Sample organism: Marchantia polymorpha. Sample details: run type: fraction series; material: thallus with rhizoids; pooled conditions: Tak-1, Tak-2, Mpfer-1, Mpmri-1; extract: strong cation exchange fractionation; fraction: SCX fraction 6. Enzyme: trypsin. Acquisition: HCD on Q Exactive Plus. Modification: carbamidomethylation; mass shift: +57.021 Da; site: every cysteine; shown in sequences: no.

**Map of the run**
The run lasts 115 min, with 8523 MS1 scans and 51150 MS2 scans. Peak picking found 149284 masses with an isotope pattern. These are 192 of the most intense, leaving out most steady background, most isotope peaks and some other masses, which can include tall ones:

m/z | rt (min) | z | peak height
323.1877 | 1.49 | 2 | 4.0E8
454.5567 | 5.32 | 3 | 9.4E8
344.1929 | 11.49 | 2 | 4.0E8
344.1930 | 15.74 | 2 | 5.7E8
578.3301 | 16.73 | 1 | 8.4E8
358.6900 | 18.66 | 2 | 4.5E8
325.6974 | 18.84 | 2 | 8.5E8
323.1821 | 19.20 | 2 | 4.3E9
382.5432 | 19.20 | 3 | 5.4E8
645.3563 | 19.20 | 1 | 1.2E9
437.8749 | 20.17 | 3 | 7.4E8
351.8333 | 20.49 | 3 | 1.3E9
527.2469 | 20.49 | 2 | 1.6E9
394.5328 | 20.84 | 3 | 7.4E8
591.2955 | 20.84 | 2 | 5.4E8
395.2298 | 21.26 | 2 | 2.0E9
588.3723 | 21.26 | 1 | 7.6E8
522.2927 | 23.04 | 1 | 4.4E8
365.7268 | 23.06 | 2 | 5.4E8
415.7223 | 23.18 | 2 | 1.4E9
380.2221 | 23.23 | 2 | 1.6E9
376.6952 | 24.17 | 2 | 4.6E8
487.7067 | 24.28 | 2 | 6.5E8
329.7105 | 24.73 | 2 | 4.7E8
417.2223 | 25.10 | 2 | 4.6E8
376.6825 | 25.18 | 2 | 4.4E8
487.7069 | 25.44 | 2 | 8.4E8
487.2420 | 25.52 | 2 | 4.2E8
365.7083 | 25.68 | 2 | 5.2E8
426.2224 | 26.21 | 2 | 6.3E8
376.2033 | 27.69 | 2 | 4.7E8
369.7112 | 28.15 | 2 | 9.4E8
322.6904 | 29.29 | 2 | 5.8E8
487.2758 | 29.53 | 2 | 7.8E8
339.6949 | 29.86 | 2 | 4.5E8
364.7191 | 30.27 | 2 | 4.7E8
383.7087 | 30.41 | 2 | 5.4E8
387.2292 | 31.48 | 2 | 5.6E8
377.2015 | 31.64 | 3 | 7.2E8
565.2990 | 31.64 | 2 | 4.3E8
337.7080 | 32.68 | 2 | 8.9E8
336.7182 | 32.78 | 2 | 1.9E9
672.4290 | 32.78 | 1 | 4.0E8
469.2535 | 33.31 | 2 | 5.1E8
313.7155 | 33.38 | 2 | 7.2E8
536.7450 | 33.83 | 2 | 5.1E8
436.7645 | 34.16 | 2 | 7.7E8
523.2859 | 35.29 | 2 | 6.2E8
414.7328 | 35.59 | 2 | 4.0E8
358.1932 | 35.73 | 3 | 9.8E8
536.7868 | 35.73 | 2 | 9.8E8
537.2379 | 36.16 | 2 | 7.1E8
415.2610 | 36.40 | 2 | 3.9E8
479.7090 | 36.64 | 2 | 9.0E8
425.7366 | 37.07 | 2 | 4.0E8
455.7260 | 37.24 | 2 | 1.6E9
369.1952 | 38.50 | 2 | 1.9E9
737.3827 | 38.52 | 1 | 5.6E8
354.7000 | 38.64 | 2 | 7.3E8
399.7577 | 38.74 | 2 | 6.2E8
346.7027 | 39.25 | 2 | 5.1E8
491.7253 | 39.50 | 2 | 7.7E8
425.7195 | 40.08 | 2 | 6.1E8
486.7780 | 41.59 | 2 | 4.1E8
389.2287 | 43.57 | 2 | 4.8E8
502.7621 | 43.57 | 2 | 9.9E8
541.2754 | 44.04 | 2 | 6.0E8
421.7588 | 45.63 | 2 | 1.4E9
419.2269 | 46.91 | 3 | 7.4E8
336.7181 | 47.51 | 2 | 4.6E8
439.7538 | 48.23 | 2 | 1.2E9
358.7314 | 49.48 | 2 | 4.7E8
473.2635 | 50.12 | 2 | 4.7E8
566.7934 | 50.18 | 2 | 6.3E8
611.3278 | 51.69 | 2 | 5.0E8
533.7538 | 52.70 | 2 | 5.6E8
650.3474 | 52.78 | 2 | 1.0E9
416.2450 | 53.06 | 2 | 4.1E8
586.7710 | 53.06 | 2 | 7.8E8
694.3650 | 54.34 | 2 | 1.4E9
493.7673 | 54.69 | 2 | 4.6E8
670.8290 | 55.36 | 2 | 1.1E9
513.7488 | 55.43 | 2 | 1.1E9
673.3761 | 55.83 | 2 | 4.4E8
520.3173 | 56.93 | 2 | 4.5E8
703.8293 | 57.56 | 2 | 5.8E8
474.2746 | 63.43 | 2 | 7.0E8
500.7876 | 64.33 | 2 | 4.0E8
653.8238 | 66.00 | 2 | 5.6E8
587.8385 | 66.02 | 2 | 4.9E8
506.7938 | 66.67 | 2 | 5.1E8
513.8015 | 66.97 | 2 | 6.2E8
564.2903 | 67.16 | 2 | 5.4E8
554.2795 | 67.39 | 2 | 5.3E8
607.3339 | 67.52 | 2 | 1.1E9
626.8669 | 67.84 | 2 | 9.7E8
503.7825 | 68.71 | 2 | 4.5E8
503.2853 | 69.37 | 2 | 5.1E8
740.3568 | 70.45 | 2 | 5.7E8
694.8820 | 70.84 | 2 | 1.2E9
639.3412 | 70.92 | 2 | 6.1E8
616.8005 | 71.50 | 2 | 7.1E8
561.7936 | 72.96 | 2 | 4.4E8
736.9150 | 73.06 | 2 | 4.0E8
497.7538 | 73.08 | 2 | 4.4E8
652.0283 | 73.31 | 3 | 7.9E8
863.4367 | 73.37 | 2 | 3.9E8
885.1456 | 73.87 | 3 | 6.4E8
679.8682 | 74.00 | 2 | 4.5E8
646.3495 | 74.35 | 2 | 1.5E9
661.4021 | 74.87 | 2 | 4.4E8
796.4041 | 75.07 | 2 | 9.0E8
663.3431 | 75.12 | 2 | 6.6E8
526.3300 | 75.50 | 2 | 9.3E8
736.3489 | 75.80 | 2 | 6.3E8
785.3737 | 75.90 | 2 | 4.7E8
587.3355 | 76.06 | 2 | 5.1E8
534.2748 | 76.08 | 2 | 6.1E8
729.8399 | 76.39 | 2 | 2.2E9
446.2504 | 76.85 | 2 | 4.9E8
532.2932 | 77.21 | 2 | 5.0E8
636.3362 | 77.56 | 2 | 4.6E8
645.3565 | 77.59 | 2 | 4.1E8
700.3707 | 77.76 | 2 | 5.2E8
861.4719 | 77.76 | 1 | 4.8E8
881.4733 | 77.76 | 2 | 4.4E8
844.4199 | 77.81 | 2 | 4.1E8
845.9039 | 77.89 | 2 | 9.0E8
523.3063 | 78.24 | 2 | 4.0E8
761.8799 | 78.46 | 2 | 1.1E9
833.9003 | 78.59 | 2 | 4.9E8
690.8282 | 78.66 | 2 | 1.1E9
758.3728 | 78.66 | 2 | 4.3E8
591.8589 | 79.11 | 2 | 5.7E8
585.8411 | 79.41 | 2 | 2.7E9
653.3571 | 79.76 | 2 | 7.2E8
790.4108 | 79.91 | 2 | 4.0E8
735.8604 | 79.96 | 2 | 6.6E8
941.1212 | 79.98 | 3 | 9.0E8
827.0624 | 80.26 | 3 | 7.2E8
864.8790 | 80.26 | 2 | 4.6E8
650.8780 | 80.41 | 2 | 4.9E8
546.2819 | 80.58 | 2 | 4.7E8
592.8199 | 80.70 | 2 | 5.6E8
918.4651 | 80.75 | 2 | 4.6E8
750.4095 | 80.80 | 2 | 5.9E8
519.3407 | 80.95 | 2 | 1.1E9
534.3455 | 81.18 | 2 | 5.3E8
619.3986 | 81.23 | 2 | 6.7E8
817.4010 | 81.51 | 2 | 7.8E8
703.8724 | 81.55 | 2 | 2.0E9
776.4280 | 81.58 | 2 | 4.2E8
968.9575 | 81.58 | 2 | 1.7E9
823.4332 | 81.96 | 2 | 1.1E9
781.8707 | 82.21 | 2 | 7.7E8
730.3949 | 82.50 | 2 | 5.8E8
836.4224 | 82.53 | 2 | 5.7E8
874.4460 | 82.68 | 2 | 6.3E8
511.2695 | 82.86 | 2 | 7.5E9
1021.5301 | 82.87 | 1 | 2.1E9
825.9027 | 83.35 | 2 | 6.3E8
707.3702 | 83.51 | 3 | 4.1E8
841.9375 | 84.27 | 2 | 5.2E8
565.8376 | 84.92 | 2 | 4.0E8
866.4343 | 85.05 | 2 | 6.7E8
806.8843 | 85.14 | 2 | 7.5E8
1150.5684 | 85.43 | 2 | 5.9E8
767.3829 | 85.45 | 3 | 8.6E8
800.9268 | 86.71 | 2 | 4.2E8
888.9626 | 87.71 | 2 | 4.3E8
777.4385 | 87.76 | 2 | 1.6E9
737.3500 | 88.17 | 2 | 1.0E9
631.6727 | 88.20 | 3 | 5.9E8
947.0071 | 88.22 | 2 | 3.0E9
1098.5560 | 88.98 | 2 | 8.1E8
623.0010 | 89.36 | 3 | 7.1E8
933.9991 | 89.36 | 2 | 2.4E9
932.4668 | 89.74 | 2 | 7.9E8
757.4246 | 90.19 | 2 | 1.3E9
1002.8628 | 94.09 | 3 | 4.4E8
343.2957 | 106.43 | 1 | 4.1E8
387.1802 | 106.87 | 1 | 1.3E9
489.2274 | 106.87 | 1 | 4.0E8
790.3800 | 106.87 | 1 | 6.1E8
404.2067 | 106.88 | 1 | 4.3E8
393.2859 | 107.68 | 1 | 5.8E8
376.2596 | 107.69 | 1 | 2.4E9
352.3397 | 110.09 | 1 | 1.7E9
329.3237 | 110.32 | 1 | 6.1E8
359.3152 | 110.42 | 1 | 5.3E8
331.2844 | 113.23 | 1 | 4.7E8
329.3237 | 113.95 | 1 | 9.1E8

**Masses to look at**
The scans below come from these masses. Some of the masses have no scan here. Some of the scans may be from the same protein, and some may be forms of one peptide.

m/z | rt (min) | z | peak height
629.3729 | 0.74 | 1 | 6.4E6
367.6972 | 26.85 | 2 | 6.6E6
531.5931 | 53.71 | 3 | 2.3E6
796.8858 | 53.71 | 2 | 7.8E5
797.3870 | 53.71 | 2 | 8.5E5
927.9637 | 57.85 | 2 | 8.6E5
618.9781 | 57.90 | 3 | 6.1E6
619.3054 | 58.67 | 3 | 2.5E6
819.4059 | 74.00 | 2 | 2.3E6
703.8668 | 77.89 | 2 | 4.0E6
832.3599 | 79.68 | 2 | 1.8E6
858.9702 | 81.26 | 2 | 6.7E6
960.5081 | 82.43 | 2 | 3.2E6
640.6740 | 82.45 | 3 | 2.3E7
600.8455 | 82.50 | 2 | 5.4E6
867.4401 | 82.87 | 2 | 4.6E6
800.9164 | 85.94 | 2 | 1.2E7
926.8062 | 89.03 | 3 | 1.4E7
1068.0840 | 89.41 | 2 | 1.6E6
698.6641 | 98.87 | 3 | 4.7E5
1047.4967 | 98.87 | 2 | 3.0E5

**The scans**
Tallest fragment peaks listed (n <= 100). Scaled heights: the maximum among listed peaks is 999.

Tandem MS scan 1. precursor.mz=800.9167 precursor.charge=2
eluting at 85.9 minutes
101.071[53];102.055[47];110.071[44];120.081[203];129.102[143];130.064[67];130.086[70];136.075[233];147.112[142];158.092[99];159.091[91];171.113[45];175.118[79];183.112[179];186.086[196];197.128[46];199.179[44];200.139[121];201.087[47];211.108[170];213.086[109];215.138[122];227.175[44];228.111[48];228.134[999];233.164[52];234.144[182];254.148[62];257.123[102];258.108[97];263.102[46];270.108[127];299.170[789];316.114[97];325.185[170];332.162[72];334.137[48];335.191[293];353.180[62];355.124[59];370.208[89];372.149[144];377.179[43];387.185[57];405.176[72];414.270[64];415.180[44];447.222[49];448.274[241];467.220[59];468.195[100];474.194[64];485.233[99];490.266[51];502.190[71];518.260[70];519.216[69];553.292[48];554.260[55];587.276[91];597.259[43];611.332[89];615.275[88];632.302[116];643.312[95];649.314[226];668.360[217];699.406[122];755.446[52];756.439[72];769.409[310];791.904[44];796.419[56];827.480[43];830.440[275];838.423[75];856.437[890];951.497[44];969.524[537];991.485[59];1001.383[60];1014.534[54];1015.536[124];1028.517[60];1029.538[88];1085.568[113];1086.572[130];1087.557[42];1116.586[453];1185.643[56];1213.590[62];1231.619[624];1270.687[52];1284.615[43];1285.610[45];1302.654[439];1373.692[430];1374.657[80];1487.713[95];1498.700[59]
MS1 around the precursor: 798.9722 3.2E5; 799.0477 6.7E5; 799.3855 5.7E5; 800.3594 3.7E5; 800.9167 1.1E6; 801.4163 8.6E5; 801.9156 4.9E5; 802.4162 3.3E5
Explained peaks: [(147.112, "y1+ +K"), (234.144, "y2+ +S"), (335.191, "y3+ +T"), (448.274, "y4+ +L"), (611.332, "y5+ +Y"), (668.360, "y6+ +G"), (769.409, "y7+ +T"), (856.437, "y8+ +S"), (969.524, "y9+ +L"), (1116.586, "y10+ +F"), (1231.619, "y11+ +D"), (1302.654, "y12+ +A"), (1373.692, "y13+ +A"), (228.134, "b2+ +IN"), (299.170, "b3+ +A"), (370.208, "b4+ +A"), (485.233, "b5+ +D"), (632.302, "b6+ +F"), (129.102, "y1-H2O+"), (130.086, "y1-NH3+"), (838.423, "y8-H2O+"), (643.312, "y12-NH3++"), (211.108, "b2-NH3+"), (353.180, "b4-NH3+"), (467.220, "b5-H2O+"), (615.275, "b6-NH3+"), (200.139, "a2+"), (791.904, "precursor-H2O++"), (158.092, "int(NA-CO)"), (186.086, "int(NA)"), (197.128, "int(LT-H2O)"), (215.138, "int(LT)"), (257.123, "int(NAA)"), (258.108, "int(AAD)"), (263.102, "int(DF)"), (334.137, "int(ADF)"), (372.149, "int(NAAD)"), (405.176, "int(AADF)"), (447.222, "int(ADFL)"), (120.081, "imm. F"), (136.075, "imm. Y")]
Top candidate: INAADFLSTGYLTSK, 99%
Protein: Acyl-coenzyme A oxidase (AXG93_2090s1070, A0A176W9Z7)

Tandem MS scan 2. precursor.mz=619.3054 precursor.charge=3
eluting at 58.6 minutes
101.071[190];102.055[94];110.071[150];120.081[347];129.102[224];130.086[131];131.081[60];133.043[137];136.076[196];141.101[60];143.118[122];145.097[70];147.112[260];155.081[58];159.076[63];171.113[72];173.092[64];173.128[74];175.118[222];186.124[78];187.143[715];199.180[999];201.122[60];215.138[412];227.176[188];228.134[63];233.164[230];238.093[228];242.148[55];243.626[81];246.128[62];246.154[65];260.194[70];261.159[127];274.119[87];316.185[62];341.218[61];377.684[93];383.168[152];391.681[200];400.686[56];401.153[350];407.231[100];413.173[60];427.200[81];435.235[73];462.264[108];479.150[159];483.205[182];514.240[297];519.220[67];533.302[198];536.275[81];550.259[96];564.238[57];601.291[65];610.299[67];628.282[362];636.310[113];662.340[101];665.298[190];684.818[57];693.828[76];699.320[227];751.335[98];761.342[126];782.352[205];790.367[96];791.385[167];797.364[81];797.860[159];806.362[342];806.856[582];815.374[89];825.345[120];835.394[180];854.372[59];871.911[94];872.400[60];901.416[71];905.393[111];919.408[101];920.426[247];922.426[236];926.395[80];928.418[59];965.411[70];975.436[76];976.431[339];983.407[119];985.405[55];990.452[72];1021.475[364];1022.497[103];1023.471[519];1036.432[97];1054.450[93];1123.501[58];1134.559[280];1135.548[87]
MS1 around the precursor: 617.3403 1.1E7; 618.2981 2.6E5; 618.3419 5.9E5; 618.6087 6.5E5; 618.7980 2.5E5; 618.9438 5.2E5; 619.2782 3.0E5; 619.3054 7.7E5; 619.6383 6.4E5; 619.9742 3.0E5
Explained peaks: [(175.118, "y1+ +R"), (462.264, "y4+ +SSL"), (533.302, "y5+ +A"), (662.340, "y6+ +E"), (791.385, "y7+ +E"), (920.426, "y8+ +E"), (1021.475, "y9+ +T"), (1134.559, "y10+ +L"), (636.310, "y11++ +H"), (693.828, "y12++ +N(deam)"), (751.335, "y13++ +D"), (815.374, "y14++ +Q"), (871.911, "y15++ +I"), (227.176, "b2+ +LI"), (684.818, "y12-H2O++"), (806.362, "y14-H2O++"), (806.856, "y14-NH3++"), (199.180, "a2+"), (101.071, "imm. Q"), (102.055, "imm. E"), (110.071, "imm. H")]
Top candidate: LIQDN(deam)HLTEEEASSLR, 98%
Protein: Acyl-coenzyme A oxidase (AXG93_2090s1070, A0A176W9Z7)

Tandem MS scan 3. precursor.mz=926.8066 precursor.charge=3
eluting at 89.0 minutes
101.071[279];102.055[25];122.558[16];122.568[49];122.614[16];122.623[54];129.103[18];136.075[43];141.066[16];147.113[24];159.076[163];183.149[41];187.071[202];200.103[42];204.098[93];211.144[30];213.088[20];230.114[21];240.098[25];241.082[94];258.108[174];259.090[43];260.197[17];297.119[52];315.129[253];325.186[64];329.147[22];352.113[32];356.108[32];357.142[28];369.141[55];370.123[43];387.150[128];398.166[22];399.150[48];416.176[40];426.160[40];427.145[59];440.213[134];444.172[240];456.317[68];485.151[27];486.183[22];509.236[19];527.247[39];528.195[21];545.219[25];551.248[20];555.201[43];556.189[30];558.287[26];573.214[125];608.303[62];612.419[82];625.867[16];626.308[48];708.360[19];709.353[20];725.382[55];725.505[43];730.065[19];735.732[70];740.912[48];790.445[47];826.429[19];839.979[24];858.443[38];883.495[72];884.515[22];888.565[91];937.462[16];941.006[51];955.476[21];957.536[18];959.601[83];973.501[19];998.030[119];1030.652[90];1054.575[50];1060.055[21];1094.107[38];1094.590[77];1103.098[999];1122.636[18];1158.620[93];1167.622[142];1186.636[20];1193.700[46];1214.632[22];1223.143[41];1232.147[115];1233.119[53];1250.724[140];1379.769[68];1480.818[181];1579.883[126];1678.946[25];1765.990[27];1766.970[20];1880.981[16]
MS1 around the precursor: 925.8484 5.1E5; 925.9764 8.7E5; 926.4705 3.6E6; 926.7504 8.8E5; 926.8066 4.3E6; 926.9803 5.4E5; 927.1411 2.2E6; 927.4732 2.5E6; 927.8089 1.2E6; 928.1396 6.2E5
Explained peaks: [(147.113, "y1+ +K"), (260.197, "y2+ +L"), (456.317, "y4+ +PV"), (612.419, "y5+ +R"), (725.505, "y6+ +I"), (888.565, "y7+ +Y"), (959.601, "y8+ +A"), (1193.700, "y10+ +YA"), (1250.724, "y11+ +G"), (625.867, "y11++"), (1379.769, "y12+ +E"), (1480.818, "y13+ +T"), (740.912, "y13++"), (1579.883, "y14+ +V"), (790.445, "y14++"), (1678.946, "y15+ +V"), (839.979, "y15++"), (1765.990, "y16+ +S"), (883.495, "y16++"), (941.006, "y17++ +D"), (998.030, "y18++ +N"), (1054.575, "y19++ +L"), (1103.098, "y20++ +P"), (1167.622, "y21++ +E"), (1232.147, "y22++ +E"), (187.071, "b2+ +DA"), (315.129, "b3+ +Q"), (444.172, "b4+ +E"), (573.214, "b5+ +E"), (129.103, "y1-H2O+"), (1094.590, "y20-NH3++"), (1158.620, "y21-H2O++"), (1223.143, "y22-H2O++"), (297.119, "b3-H2O+"), (426.160, "b4-H2O+"), (427.145, "b4-NH3+"), (555.201, "b5-H2O+"), (556.189, "b5-NH3+"), (159.076, "a2+"), (416.176, "a4+"), (545.219, "a5+"), (183.149, "int(PL-CO)"), (200.103, "int(AQ)"), (211.144, "int(PL)"), (230.114, "int(QE-CO)"), (240.098, "int(QE-H2O)"), (241.082, "int(EE-H2O)"), (258.108, "int(QE)"), (259.090, "int(EE)"), (325.186, "int(PLN)"), (329.147, "int(AQE)"), (369.141, "int(QEE-H2O)"), (387.150, "int(QEE)"), (440.213, "int(PLND)"), (527.247, "int(PLNDS)"), (101.071, "imm. Q"), (102.055, "imm. E"), (136.075, "imm. Y")]
Top candidate: DAQEEPLNDSVVTEGYAAYIRPVLK as its M+1 isotope, 99%
Protein: Acyl-coenzyme A oxidase (AXG93_2090s1070, A0A176W9Z7)

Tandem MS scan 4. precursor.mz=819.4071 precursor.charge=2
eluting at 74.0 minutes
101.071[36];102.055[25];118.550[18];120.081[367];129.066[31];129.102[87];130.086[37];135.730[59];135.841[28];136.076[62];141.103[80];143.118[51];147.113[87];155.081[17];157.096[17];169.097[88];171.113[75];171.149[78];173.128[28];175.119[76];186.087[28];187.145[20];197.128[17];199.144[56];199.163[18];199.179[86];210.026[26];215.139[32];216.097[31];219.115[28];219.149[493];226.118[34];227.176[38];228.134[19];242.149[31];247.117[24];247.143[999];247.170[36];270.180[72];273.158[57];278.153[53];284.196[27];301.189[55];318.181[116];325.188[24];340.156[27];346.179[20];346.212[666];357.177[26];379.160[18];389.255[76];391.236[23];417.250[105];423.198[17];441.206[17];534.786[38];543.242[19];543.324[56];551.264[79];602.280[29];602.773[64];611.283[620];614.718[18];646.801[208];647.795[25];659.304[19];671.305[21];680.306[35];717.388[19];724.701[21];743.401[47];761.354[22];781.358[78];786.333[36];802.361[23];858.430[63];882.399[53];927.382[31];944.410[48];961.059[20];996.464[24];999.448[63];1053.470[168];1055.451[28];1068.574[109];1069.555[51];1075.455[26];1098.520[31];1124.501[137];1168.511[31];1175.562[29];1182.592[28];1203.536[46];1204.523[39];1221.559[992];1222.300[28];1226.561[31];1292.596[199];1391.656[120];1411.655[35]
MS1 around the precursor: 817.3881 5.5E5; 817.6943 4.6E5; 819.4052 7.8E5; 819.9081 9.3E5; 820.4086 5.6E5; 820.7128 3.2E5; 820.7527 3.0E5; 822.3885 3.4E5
Explained peaks: [(147.113, "y1+ +K"), (278.153, "y2+ +M"), (391.236, "y3+ +L"), (551.264, "y4+ +C"), (680.306, "y5+ +E"), (781.358, "y6+ +T"), (882.399, "y7+ +T"), (1053.470, "y9+ +GN"), (1124.501, "y10+ +A"), (1221.559, "y11+ +P"), (611.283, "y11++"), (1292.596, "y12+ +A"), (646.801, "y12++"), (1391.656, "y13+ +V"), (247.143, "b2+ +FV"), (346.212, "b3+ +V"), (417.250, "b4+ +A"), (129.102, "y1-H2O+"), (130.086, "y1-NH3+"), (1203.536, "y11-H2O+"), (1204.523, "y11-NH3+"), (602.280, "y11-H2O++"), (602.773, "y11-NH3++"), (219.149, "a2+"), (389.255, "a4+"), (101.071, "int(AG-CO)"), (129.066, "int(AG)"), (141.103, "int(AP-CO)"), (143.118, "int(VA-CO)"), (169.097, "int(AP)"), (171.113, "int(VA)"), (171.149, "int(VV-CO)"), (199.144, "int(VV)"), (216.097, "int(NT)"), (226.118, "int(PAG)"), (270.180, "int(VVA)"), (441.206, "int(PAGNT)"), (102.055, "imm. E"), (120.081, "imm. F")]
Top candidate: FVVAPAGNTTECLMK, 99%
Protein: CRAL-TRIO domain-containing protein (AXG93_725s1210, A0A176WGG7)

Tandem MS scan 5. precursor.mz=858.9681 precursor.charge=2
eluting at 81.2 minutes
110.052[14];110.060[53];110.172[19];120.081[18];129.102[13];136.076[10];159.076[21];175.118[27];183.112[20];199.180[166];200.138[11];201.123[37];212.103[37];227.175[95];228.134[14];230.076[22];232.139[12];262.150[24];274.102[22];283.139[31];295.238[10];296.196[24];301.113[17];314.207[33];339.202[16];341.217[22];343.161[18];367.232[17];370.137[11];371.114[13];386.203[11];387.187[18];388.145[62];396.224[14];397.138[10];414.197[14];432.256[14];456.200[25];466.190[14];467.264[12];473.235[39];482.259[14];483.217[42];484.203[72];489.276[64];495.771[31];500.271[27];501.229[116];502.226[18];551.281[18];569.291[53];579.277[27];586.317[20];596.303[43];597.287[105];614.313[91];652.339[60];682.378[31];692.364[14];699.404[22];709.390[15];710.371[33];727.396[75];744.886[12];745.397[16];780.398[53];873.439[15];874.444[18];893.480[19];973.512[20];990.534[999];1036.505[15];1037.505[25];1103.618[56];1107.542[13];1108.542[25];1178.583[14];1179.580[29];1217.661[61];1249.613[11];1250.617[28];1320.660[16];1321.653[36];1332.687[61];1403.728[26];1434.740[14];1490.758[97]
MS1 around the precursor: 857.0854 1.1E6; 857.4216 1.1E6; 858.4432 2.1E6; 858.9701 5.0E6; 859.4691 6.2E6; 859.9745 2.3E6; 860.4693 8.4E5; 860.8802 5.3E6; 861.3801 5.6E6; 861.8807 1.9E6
Explained peaks: [(175.118, "y1+ +R"), (262.150, "y2+ +S"), (432.256, "y4+ +GL"), (489.276, "y5+ +G"), (652.339, "y6+ +Y"), (780.398, "y7+ +Q"), (893.480, "y8+ +I"), (990.534, "y9+ +P"), (495.771, "y9++"), (1103.618, "y10+ +I"), (1217.661, "y11+ +N"), (1332.687, "y12+ +D"), (1403.728, "y13+ +A"), (1490.758, "y14+ +S"), (227.175, "b2+ +LI"), (314.207, "b3+ +S"), (500.271, "b5+ +AD"), (614.313, "b6+ +N"), (727.396, "b7+ +I"), (973.512, "y9-NH3+"), (296.196, "b3-H2O+"), (367.232, "b4-H2O+"), (482.259, "b5-H2O+"), (596.303, "b6-H2O+"), (597.287, "b6-NH3+"), (709.390, "b7-H2O+"), (710.371, "b7-NH3+"), (199.180, "a2+"), (586.317, "a6+"), (699.404, "a7+"), (159.076, "int(SA)"), (183.112, "int(IS-H2O)"), (200.138, "int(NI-CO)"), (201.123, "int(IS)"), (228.134, "int(NI)"), (230.076, "int(DN)"), (274.102, "int(SAD)"), (301.113, "int(ADN)"), (339.202, "int(PIQ)"), (343.161, "int(DNI)"), (387.187, "int(ISAD)"), (388.145, "int(SADN)"), (414.197, "int(ADNI)"), (136.076, "imm. Y")]
Top candidate: LISADNIPIQYGGLSR, 99%
Protein: CRAL-TRIO domain-containing protein (AXG93_725s1210, A0A176WGG7)
Another precursor seems to contribute: NPALAAAAYGQDVIEGR (2+), giving b2+ 212.103, y2+ 232.139, b3+ 283.139, b4+ 396.224, b5+ 467.264, y8+ 873.439, y9+ 1036.505, y10+ 1107.542, y11+ 1178.583, y12+ 1249.613, y13+ 1320.660

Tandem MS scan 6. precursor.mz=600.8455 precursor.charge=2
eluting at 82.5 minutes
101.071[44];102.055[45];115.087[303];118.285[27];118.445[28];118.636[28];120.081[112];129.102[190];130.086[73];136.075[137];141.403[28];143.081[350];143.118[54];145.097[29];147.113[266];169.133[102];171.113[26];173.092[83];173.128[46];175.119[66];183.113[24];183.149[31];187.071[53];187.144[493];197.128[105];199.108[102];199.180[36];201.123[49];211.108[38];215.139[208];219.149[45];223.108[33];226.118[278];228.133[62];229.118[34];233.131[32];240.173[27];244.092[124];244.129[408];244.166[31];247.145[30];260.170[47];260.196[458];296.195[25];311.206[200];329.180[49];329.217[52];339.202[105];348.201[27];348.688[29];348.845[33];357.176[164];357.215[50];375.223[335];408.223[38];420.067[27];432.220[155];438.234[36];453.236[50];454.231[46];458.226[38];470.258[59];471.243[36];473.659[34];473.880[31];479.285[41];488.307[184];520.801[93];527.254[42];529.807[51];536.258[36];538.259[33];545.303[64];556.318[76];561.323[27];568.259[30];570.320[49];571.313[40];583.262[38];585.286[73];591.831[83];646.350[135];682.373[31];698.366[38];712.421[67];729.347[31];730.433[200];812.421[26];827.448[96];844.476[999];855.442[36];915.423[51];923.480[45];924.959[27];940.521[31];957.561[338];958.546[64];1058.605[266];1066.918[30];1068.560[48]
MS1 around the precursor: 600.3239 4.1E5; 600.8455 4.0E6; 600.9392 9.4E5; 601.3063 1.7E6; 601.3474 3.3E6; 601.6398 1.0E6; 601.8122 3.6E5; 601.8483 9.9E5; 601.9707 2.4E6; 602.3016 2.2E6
Explained peaks: [(147.113, "y1+ +K"), (260.196, "y2+ +L"), (375.223, "y3+ +D"), (488.307, "y4+ +I"), (730.433, "y6+ +EL"), (844.476, "y7+ +N"), (957.561, "y8+ +L"), (479.285, "y8++"), (1058.605, "y9+ +T"), (529.807, "y9++"), (143.081, "b2+ +AA"), (244.129, "b3+ +T"), (357.215, "b4+ +L"), (129.102, "y1-H2O+"), (130.086, "y1-NH3+"), (712.421, "y6-H2O+"), (827.448, "y7-NH3+"), (520.801, "y9-H2O++"), (556.318, "y10-H2O++"), (226.118, "b3-H2O+"), (339.202, "b4-H2O+"), (454.231, "b5-NH3+"), (923.480, "b9-H2O+"), (115.087, "a2+"), (329.217, "a4+"), (145.097, "int(AT-CO)"), (173.092, "int(AT)"), (187.144, "int(TL-CO)"), (197.128, "int(TL-H2O)"), (201.123, "int(ID-CO)"), (215.139, "int(TL)"), (228.133, "int(LN)"), (229.118, "int(ID)"), (244.092, "int(NE)"), (329.180, "int(TLN)"), (357.176, "int(LNE)"), (458.226, "int(TLNE)"), (470.258, "int(LNEL)"), (471.243, "int(ELID)"), (102.055, "imm. E")]
Top candidate: AATLNELIDLK, 99%
Protein: Brix domain-containing protein (Mp_4g04670, A0AAF6B6E0)

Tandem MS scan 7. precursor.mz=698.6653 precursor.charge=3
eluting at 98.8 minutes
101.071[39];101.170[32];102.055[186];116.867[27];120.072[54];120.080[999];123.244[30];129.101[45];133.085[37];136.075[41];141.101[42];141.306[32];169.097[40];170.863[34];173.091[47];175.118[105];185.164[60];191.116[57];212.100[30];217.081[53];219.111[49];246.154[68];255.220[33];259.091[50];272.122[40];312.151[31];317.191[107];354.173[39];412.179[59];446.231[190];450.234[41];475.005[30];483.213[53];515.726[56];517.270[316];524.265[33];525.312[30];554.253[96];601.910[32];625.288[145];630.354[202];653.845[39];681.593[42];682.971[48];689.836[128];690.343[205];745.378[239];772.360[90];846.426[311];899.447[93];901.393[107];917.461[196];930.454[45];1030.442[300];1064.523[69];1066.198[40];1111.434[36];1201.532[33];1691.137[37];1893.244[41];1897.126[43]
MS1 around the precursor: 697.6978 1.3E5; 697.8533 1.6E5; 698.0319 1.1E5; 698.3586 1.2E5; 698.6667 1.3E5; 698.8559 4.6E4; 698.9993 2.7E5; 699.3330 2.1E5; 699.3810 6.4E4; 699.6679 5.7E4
Explained peaks: [(175.118, "y1+ +R"), (246.154, "y2+ +A"), (317.191, "y3+ +A"), (446.231, "y4+ +E"), (517.270, "y5+ +A"), (630.354, "y6+ +L"), (745.378, "y7+ +D"), (846.426, "y8+ +T"), (917.461, "y9+ +A"), (1064.523, "y10+ +F"), (169.097, "b2+ +AP"), (354.173, "b4+ +NA"), (483.213, "b5+ +E"), (554.253, "b6+ +A"), (625.288, "b7+ +A"), (772.360, "b8+ +F"), (901.393, "b9+ +E"), (1030.442, "b10+ +E"), (899.447, "y9-H2O+"), (450.234, "y9-H2O++"), (141.101, "a2+"), (173.091, "int(AT)"), (191.116, "int(AF-CO)"), (212.100, "int(PN)"), (217.081, "int(TD)"), (219.111, "int(AF)"), (259.091, "int(EE)"), (272.122, "int(AEA)"), (412.179, "int(PNAE)"), (102.055, "imm. E"), (120.080, "imm. F")]
Top candidate: APNAEAAFEEFATDLAEAAR, 99%
Protein: Acyl-coenzyme A oxidase (AXG93_2090s1070, A0A176W9Z7)

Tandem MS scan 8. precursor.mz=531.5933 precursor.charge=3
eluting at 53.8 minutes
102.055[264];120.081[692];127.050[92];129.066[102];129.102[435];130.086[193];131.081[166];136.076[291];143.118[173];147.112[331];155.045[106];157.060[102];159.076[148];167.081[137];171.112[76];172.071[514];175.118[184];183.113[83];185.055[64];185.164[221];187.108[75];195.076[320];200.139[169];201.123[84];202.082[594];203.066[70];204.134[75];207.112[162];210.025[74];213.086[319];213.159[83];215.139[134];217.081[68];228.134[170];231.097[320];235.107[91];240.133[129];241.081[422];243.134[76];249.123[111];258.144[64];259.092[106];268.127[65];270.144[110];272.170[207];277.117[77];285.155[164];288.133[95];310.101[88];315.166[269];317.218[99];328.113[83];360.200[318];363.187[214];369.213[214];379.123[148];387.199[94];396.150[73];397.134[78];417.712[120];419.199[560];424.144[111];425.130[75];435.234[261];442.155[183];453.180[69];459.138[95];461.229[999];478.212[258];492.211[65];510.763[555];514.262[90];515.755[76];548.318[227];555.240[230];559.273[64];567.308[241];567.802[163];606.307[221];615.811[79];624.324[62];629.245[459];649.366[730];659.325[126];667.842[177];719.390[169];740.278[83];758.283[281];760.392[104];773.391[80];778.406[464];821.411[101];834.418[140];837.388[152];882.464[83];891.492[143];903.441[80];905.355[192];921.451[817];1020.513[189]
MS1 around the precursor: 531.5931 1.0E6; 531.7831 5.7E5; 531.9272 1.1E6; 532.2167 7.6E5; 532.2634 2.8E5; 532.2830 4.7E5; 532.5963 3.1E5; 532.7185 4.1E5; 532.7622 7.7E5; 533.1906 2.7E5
Explained peaks: [(147.112, "y1+ +K"), (363.187, "y3+ +SE"), (478.212, "y4+ +D"), (606.307, "y5+ +K"), (719.390, "y6+ +L"), (360.200, "y6++"), (834.418, "y7+ +D"), (417.712, "y7++"), (921.451, "y8+ +S"), (461.229, "y8++"), (1020.513, "y9+ +V"), (510.763, "y9++"), (567.308, "y10++ +L"), (624.324, "y11++ +N"), (667.842, "y12++ +S"), (259.092, "b2+ +EE"), (129.102, "y1-H2O+"), (130.086, "y1-NH3+"), (258.144, "y2-H2O+"), (903.441, "y8-H2O+"), (615.811, "y11-NH3++"), (241.081, "b2-H2O+"), (328.113, "b3-H2O+"), (442.155, "b4-H2O+"), (555.240, "b5-H2O+"), (102.055, "a1+"), (231.097, "a2+"), (315.166, "int(SNL)")]
Top candidate: EESNLVSDLKDSEK, 99%
Protein: CRAL-TRIO domain-containing protein (AXG93_725s1210, A0A176WGG7)
Another precursor seems to contribute: GNLETIYPR (2+), giving b2+ 172.071, y1+ 175.118, y2+ 272.170, b3+ 285.155, y3+ 435.234, y4+ 548.318, y5+ 649.366, y6+ 778.406, y7+ 891.492

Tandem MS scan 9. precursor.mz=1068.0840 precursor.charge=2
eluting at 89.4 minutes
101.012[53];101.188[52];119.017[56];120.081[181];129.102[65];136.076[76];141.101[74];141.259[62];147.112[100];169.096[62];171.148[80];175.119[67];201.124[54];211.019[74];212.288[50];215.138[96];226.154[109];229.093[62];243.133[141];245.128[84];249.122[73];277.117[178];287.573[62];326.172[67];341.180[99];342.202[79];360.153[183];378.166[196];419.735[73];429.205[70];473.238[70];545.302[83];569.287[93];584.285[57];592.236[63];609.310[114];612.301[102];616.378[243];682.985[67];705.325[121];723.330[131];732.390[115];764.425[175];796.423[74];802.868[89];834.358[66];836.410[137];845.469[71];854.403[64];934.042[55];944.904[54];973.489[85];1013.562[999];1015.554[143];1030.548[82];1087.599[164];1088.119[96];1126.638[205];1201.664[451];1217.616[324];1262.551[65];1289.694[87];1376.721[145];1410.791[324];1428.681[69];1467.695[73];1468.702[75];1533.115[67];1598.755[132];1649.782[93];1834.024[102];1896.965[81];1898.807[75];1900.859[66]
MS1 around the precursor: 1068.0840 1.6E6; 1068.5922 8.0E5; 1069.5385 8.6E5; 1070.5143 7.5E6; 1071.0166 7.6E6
Explained peaks: no assignments
Top candidate: no reliable match

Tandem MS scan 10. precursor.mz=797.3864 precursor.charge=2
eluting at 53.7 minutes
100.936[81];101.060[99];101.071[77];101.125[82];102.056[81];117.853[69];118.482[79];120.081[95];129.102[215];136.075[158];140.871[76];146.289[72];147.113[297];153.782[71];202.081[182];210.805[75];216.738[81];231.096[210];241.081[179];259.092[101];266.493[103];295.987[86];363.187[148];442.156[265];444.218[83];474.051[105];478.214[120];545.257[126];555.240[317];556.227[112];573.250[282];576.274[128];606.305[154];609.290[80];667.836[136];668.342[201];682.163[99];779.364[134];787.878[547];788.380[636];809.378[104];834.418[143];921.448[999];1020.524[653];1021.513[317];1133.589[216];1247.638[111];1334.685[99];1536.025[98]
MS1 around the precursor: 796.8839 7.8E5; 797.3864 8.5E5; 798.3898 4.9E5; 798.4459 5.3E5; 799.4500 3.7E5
Explained peaks: [(147.113, "y1+ +K"), (363.187, "y3+ +SE"), (478.214, "y4+ +D"), (606.305, "y5+ +K"), (834.418, "y7+ +DL"), (921.448, "y8+ +S"), (1020.524, "y9+ +V"), (1133.589, "y10+ +L"), (1247.638, "y11+ +N"), (1334.685, "y12+ +S"), (667.836, "y12++"), (259.092, "b2+ +EE"), (573.250, "b5+ +SNL"), (129.102, "y1-H2O+"), (241.081, "b2-H2O+"), (442.156, "b4-H2O+"), (555.240, "b5-H2O+"), (556.227, "b5-NH3+"), (102.056, "a1+"), (231.096, "a2+"), (545.257, "a5+"), (787.878, "precursor-H2O++"), (788.380, "precursor-NH3++"), (202.081, "int(SN)"), (668.342, "y12++ M+1")]
Top candidate: EESNLVSDLKDSEK as its M+1 isotope, 99%
Protein: CRAL-TRIO domain-containing protein (AXG93_725s1210, A0A176WGG7)

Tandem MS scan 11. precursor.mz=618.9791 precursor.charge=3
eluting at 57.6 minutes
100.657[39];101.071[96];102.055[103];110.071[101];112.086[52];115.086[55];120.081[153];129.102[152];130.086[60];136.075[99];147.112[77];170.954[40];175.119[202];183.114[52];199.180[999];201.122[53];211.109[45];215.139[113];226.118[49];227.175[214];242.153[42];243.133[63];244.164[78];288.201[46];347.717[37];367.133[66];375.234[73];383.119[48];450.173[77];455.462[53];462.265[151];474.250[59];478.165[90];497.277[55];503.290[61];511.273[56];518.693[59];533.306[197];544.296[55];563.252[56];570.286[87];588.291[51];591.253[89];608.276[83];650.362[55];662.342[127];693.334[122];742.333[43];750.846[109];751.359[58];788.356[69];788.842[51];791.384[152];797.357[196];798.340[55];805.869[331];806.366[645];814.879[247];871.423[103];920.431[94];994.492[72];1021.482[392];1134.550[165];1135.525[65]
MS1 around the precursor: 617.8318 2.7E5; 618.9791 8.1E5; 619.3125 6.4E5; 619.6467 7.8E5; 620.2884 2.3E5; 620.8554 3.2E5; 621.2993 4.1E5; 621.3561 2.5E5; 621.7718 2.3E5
Compared with scan 2, this peptide measures about 0.98 Da lighter. The peaks in common include scan 2's y1+, y4+, y5+, y6+, y7+, y8+, y9+ and y10+. Moved by the same mass, divided by the ion's charge: that scan's y12++ to 693.334, y13++ to 750.846, y14++ to 814.879, y15++ to 871.423.
Explained peaks: [(175.119, "y1+ +R"), (288.201, "y2+ +L"), (375.234, "y3+ +S"), (462.265, "y4+ +S"), (533.306, "y5+ +A"), (662.342, "y6+ +E"), (791.384, "y7+ +E"), (920.431, "y8+ +E"), (1021.482, "y9+ +T"), (1134.550, "y10+ +L"), (693.334, "y12++ +NH"), (750.846, "y13++ +D"), (814.879, "y14++ +Q"), (871.423, "y15++ +I"), (227.175, "b2+ +LI"), (742.333, "y13-NH3++"), (805.869, "y14-H2O++"), (806.366, "y14-NH3++"), (588.291, "b10-H2O++"), (199.180, "a2+"), (183.114, "int(SL-H2O)"), (201.122, "int(SL)"), (215.139, "int(LT)"), (367.133, "int(DNH)"), (101.071, "imm. Q"), (102.055, "imm. E"), (110.071, "imm. H"), (112.086, "imm. R-NH3")]
Top candidate: LIQDNHLTEEEASSLR, 99%
Protein: Acyl-coenzyme A oxidase (AXG93_2090s1070, A0A176W9Z7)

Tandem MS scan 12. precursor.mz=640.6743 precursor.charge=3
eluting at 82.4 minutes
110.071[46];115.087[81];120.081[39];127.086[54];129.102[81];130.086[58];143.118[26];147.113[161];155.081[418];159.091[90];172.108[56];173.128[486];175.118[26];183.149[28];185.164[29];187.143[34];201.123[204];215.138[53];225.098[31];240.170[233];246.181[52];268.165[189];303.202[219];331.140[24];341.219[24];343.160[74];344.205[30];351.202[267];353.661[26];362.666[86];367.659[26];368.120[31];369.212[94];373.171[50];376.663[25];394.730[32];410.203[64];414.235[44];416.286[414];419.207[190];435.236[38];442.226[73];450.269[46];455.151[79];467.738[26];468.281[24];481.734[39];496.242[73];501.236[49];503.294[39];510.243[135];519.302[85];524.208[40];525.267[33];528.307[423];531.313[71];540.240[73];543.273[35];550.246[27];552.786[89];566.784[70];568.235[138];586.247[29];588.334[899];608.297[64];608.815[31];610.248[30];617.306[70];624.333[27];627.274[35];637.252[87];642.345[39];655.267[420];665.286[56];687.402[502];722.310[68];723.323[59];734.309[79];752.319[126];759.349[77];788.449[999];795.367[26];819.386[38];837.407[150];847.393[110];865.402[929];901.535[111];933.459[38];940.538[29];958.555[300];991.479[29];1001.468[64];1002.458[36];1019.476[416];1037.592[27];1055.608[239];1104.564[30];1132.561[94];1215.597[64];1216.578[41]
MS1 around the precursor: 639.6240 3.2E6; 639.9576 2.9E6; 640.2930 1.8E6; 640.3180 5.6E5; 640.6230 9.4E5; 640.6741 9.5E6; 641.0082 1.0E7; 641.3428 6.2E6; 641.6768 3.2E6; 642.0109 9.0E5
Explained peaks: [(147.113, "y1+ +K"), (246.181, "y2+ +V"), (303.202, "y3+ +G"), (416.286, "y4+ +I"), (531.313, "y5+ +D"), (588.334, "y6+ +G"), (687.402, "y7+ +V"), (344.205, "y7++"), (788.449, "y8+ +T"), (394.730, "y8++"), (901.535, "y9+ +I"), (958.555, "y10+ +G"), (1055.608, "y11+ +P"), (528.307, "y11++"), (201.123, "b2+ +SL"), (568.235, "b5+ +DDH"), (655.267, "b6+ +S"), (752.319, "b7+ +P"), (376.663, "b7++"), (865.402, "b8+ +L"), (481.734, "b9++ +P"), (1019.476, "b10+ +G"), (510.243, "b10++"), (1132.561, "b11+ +I"), (566.784, "b11++"), (617.306, "b12++ +T"), (129.102, "y1-H2O+"), (130.086, "y1-NH3+"), (940.538, "y10-H2O+"), (1037.592, "y11-H2O+"), (519.302, "y11-H2O++"), (637.252, "b6-H2O+"), (734.309, "b7-H2O+"), (367.659, "b7-H2O++"), (847.393, "b8-H2O+"), (1001.468, "b10-H2O+"), (501.236, "b10-H2O++"), (1215.597, "b12-H2O+"), (608.297, "b12-H2O++"), (173.128, "a2+"), (540.240, "a5+"), (627.274, "a6+"), (837.407, "a8+"), (991.479, "a10+"), (1104.564, "a11+"), (127.086, "int(PG-CO)"), (155.081, "int(PG)"), (187.143, "int(IT-CO)"), (215.138, "int(IT)"), (225.098, "int(HS)"), (268.165, "int(LPG)"), (343.160, "int(GDIG)"), (368.120, "int(DDH)"), (369.212, "int(PGIT)"), (373.171, "int(TVGD)"), (435.236, "int(HSPL)"), (455.151, "int(DDHS)"), (468.281, "int(PGITV)"), (110.071, "imm. H")]
Top candidate: SLDDHSPLPGITVGDIGVK, 99%
Protein: Acyl-coenzyme A oxidase (AXG93_2090s1070, A0A176W9Z7)

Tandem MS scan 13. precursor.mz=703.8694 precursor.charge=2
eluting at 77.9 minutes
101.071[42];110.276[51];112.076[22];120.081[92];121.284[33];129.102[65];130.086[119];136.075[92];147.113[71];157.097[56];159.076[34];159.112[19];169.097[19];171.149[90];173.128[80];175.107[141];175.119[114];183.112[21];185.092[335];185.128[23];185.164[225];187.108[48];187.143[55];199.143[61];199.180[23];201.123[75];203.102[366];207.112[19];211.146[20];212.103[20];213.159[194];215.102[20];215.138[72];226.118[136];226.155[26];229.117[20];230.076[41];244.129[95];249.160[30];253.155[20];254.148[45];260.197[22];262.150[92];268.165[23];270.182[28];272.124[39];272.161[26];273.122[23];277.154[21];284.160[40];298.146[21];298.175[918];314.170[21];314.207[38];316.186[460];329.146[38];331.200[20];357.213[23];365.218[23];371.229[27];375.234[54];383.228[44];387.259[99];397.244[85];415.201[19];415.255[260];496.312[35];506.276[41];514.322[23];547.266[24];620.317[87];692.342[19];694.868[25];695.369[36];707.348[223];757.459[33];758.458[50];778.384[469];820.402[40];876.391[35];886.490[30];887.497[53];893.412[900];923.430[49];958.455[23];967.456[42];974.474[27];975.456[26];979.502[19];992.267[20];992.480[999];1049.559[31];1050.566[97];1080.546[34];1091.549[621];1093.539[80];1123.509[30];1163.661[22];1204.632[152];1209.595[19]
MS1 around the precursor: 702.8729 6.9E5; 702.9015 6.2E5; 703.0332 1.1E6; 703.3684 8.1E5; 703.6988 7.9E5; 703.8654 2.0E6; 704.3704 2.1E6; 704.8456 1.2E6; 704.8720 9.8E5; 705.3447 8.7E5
Explained peaks: [(175.119, "y1+ +R"), (262.150, "y2+ +S"), (375.234, "y3+ +L"), (506.276, "y4+ +M"), (620.317, "y5+ +N"), (707.348, "y6+ +S"), (778.384, "y7+ +A"), (893.412, "y8+ +D"), (992.480, "y9+ +V"), (1091.549, "y10+ +V"), (1204.632, "y11+ +I"), (203.102, "b2+ +TT"), (316.186, "b3+ +I"), (415.255, "b4+ +V"), (514.322, "b5+ +V"), (876.391, "y8-NH3+"), (974.474, "y9-H2O+"), (975.456, "y9-NH3+"), (185.092, "b2-H2O+"), (298.175, "b3-H2O+"), (397.244, "b4-H2O+"), (496.312, "b5-H2O+"), (175.107, "a2+"), (387.259, "a4+"), (694.868, "precursor-H2O++"), (159.076, "int(AS)"), (171.149, "int(VV-CO)"), (173.128, "int(LS-CO)"), (183.112, "int(LS-H2O)"), (185.164, "int(IV-CO)"), (187.108, "int(VD-CO)"), (187.143, "int(TI-CO)"), (199.143, "int(VV)"), (201.123, "int(LS)"), (213.159, "int(IV)"), (215.102, "int(VD)"), (215.138, "int(TI)"), (314.170, "int(VVD)"), (314.207, "int(TIV)"), (695.369, "precursor-H2O++ M+1")]
Top candidate: TTIVVDASNMLSR, 99%
Protein: Acyl-coenzyme A oxidase (AXG93_2090s1070, A0A176W9Z7)

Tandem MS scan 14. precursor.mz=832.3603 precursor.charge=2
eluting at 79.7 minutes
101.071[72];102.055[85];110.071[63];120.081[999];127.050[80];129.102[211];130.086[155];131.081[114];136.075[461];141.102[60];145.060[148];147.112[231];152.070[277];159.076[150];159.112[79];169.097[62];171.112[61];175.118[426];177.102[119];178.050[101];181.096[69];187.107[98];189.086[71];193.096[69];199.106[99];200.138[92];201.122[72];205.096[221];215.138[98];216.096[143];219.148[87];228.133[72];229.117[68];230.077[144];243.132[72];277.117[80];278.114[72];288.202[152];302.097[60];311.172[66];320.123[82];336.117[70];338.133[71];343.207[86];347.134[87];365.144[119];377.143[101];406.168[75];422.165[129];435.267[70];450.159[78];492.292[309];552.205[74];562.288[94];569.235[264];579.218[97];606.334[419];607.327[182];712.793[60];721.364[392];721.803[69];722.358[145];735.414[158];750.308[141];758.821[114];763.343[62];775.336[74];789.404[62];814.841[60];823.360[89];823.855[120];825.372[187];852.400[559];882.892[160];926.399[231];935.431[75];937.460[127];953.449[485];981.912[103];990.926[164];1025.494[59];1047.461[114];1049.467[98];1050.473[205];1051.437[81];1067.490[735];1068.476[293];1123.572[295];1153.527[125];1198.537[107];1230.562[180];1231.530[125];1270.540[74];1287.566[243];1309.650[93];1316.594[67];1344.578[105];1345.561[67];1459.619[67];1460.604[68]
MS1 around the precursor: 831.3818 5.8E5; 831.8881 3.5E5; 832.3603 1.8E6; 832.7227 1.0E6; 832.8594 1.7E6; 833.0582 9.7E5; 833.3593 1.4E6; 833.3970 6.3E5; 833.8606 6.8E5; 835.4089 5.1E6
Explained peaks: [(175.118, "y1+ +R"), (288.202, "y2+ +L"), (435.267, "y3+ +F"), (492.292, "y4+ +G"), (606.334, "y5+ +N"), (721.364, "y6+ +D"), (852.400, "y7+ +M"), (953.449, "y8+ +T"), (1067.490, "y9+ +N"), (1230.562, "y10+ +Y"), (1287.566, "y11+ +G"), (1344.578, "y12+ +G"), (1459.619, "y13+ +N(deam)"), (758.821, "y14++ +G"), (205.096, "b2+ +FG"), (320.123, "b3+ +N(deam)"), (377.143, "b4+ +G"), (935.431, "y8-H2O+"), (1049.467, "y9-H2O+"), (1050.473, "y9-NH3+"), (1270.540, "y11-NH3+"), (721.803, "y13-NH3++"), (750.308, "y14-NH3++"), (579.218, "b6-H2O+"), (177.102, "a2+"), (823.360, "precursor-H2O++"), (823.855, "precursor-NH3++"), (216.096, "int(NT)"), (230.077, "int(DN)"), (278.114, "int(YN)"), (120.081, "imm. F"), (136.075, "imm. Y")]
Top candidate: FGN(deam)GGYNTMDNGFLR, 99%
Protein: Acyl-coenzyme A oxidase (AXG93_2090s1070, A0A176W9Z7)

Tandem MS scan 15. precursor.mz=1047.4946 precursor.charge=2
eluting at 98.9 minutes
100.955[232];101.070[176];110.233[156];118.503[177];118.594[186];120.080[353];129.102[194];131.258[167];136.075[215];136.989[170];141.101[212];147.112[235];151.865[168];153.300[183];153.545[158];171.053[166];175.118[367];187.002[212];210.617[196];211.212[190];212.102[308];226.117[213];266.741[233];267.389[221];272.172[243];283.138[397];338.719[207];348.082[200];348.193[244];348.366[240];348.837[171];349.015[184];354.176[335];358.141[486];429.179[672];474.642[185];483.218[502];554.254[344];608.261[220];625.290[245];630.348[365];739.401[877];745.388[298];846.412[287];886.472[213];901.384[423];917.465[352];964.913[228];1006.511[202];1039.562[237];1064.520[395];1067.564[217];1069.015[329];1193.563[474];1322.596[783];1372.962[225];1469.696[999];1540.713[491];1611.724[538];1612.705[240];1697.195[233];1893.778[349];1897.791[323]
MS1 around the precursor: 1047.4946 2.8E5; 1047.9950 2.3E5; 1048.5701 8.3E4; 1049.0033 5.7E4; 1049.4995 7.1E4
The same neutral mass as scan 7, in a different charge state and at about the same time. Shared peaks include scan 7's b7+, b9+, y1+, y6+, y7+, y8+, y9+ and y10+.
Explained peaks: [(175.118, "y1+ +R"), (630.348, "y6+"), (745.388, "y7+ +D"), (846.412, "y8+ +T"), (917.465, "y9+ +A"), (1064.520, "y10+ +F"), (1193.563, "y11+ +E"), (1322.596, "y12+ +E"), (1469.696, "y13+ +F"), (1540.713, "y14+ +A"), (283.138, "b3+ +APN"), (354.176, "b4+ +A"), (483.218, "b5+ +E"), (554.254, "b6+ +A"), (625.290, "b7+ +A"), (901.384, "b9+ +FE"), (608.261, "b7-NH3+"), (141.101, "a2+"), (120.080, "imm. F")]
Top candidate: APNAEAAFEEFATDLAEAAR, 99%
Protein: Acyl-coenzyme A oxidase (AXG93_2090s1070, A0A176W9Z7)

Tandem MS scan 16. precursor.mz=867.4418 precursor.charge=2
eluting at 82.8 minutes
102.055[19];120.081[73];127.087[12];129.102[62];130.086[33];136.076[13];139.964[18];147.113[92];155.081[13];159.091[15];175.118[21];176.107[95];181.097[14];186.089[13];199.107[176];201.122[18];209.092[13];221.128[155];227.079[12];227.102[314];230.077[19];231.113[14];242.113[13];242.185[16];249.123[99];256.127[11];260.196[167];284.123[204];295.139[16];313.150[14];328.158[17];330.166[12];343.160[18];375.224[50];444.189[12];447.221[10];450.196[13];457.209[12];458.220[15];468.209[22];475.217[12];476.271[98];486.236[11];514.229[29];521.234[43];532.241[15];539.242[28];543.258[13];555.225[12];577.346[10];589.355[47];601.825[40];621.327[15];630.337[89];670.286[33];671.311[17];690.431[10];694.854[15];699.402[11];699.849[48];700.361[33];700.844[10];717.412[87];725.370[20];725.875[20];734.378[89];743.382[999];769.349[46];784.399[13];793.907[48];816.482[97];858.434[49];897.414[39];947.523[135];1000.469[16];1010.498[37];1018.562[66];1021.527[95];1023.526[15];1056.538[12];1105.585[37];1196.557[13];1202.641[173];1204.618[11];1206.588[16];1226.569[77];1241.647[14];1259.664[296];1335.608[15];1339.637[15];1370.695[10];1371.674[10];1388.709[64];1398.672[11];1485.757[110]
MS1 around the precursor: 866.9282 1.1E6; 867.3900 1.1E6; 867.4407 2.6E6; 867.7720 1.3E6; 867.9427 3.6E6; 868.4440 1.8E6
Explained peaks: [(147.113, "y1+ +K"), (260.196, "y2+ +L"), (375.224, "y3+ +D"), (476.271, "y4+ +T"), (589.355, "y5+ +I"), (717.412, "y6+ +Q"), (816.482, "y7+ +V"), (947.523, "y8+ +M"), (1018.562, "y9+ +A"), (1105.585, "y10+ +S"), (1202.641, "y11+ +P"), (601.825, "y11++"), (1259.664, "y12+ +G"), (630.337, "y12++"), (1388.709, "y13+ +E"), (694.854, "y13++"), (1485.757, "y14+ +P"), (743.382, "y14++"), (793.907, "y15++ +T"), (249.123, "b2+ +FT"), (475.217, "b4+ +PE"), (532.241, "b5+ +G"), (129.102, "y1-H2O+"), (130.086, "y1-NH3+"), (242.185, "y2-H2O+"), (699.402, "y6-H2O+"), (1241.647, "y12-H2O+"), (621.327, "y12-H2O++"), (1370.695, "y13-H2O+"), (1371.674, "y13-NH3+"), (734.378, "y14-H2O++"), (231.113, "b2-H2O+"), (457.209, "b4-H2O+"), (514.229, "b5-H2O+"), (769.349, "b8-H2O+"), (221.128, "a2+"), (447.221, "a4+"), (858.434, "precursor-H2O++"), (127.087, "int(GP-CO)"), (155.081, "int(GP)"), (181.097, "int(TP-H2O)"), (199.107, "int(TP)"), (209.092, "int(PE-H2O)"), (227.102, "int(PE)"), (242.113, "int(GPS)"), (256.127, "int(PSA)"), (284.123, "int(PEG)"), (313.150, "int(GPSA)"), (330.166, "int(ITD)"), (468.209, "int(PEGPS)"), (486.236, "int(PSAMV)"), (539.242, "int(PEGPSA)"), (102.055, "imm. E"), (120.081, "imm. F")]
Top candidate: FTPEGPSAMVQITDLK, 99%
Protein: CRAL-TRIO domain-containing protein (AXG93_725s1210, A0A176WGG7)

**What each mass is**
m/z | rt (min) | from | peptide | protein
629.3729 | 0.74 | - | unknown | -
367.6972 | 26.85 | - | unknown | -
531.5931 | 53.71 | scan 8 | EESNLVSDLKDSEK | CRAL-TRIO domain-containing protein (A0A176WGG7)
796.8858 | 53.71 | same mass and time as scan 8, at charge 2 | EESNLVSDLKDSEK | CRAL-TRIO domain-containing protein (A0A176WGG7)
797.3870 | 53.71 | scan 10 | EESNLVSDLKDSEK as its M+1 isotope | CRAL-TRIO domain-containing protein (A0A176WGG7)
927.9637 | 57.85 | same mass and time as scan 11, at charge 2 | LIQDNHLTEEEASSLR | Acyl-coenzyme A oxidase (A0A176W9Z7)
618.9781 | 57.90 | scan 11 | LIQDNHLTEEEASSLR | Acyl-coenzyme A oxidase (A0A176W9Z7)
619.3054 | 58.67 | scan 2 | LIQDN(deam)HLTEEEASSLR | Acyl-coenzyme A oxidase (A0A176W9Z7)
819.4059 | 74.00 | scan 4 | FVVAPAGNTTECLMK | CRAL-TRIO domain-containing protein (A0A176WGG7)
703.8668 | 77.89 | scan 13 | TTIVVDASNMLSR | Acyl-coenzyme A oxidase (A0A176W9Z7)
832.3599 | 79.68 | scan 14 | FGN(deam)GGYNTMDNGFLR | Acyl-coenzyme A oxidase (A0A176W9Z7)
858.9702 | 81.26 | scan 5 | LISADNIPIQYGGLSR | CRAL-TRIO domain-containing protein (A0A176WGG7)
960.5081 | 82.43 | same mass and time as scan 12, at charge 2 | SLDDHSPLPGITVGDIGVK | Acyl-coenzyme A oxidase (A0A176W9Z7)
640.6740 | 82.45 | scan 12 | SLDDHSPLPGITVGDIGVK | Acyl-coenzyme A oxidase (A0A176W9Z7)
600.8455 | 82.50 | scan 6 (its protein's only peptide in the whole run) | AATLNELIDLK | Brix domain-containing protein (A0AAF6B6E0) (rests on one peptide)
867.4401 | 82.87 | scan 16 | FTPEGPSAMVQITDLK | CRAL-TRIO domain-containing protein (A0A176WGG7)
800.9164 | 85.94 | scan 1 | INAADFLSTGYLTSK | Acyl-coenzyme A oxidase (A0A176W9Z7)
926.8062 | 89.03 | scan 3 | DAQEEPLNDSVVTEGYAAYIRPVLK as its M+1 isotope | Acyl-coenzyme A oxidase (A0A176W9Z7)
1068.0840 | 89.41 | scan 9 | unknown | -
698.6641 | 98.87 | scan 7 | APNAEAAFEEFATDLAEAAR | Acyl-coenzyme A oxidase (A0A176W9Z7)
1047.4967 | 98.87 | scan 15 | APNAEAAFEEFATDLAEAAR | Acyl-coenzyme A oxidase (A0A176W9Z7)

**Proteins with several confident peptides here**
- Scans 1, 2, 3, 7, 11, 12, 13, 14 and 15: 7 peptides of Acyl-coenzyme A oxidase (AXG93_2090s1070, A0A176W9Z7). These scans cover residues 81-96, 228-261, 304-316, 523-542, 584-598 and 650-674 of its 682 residues.
- Scans 4, 5, 8, 10 and 16: 4 peptides of CRAL-TRIO domain-containing protein (AXG93_725s1210, A0A176WGG7). These scans cover residues 107-120, 512-527 and 587-617 of its 742 residues.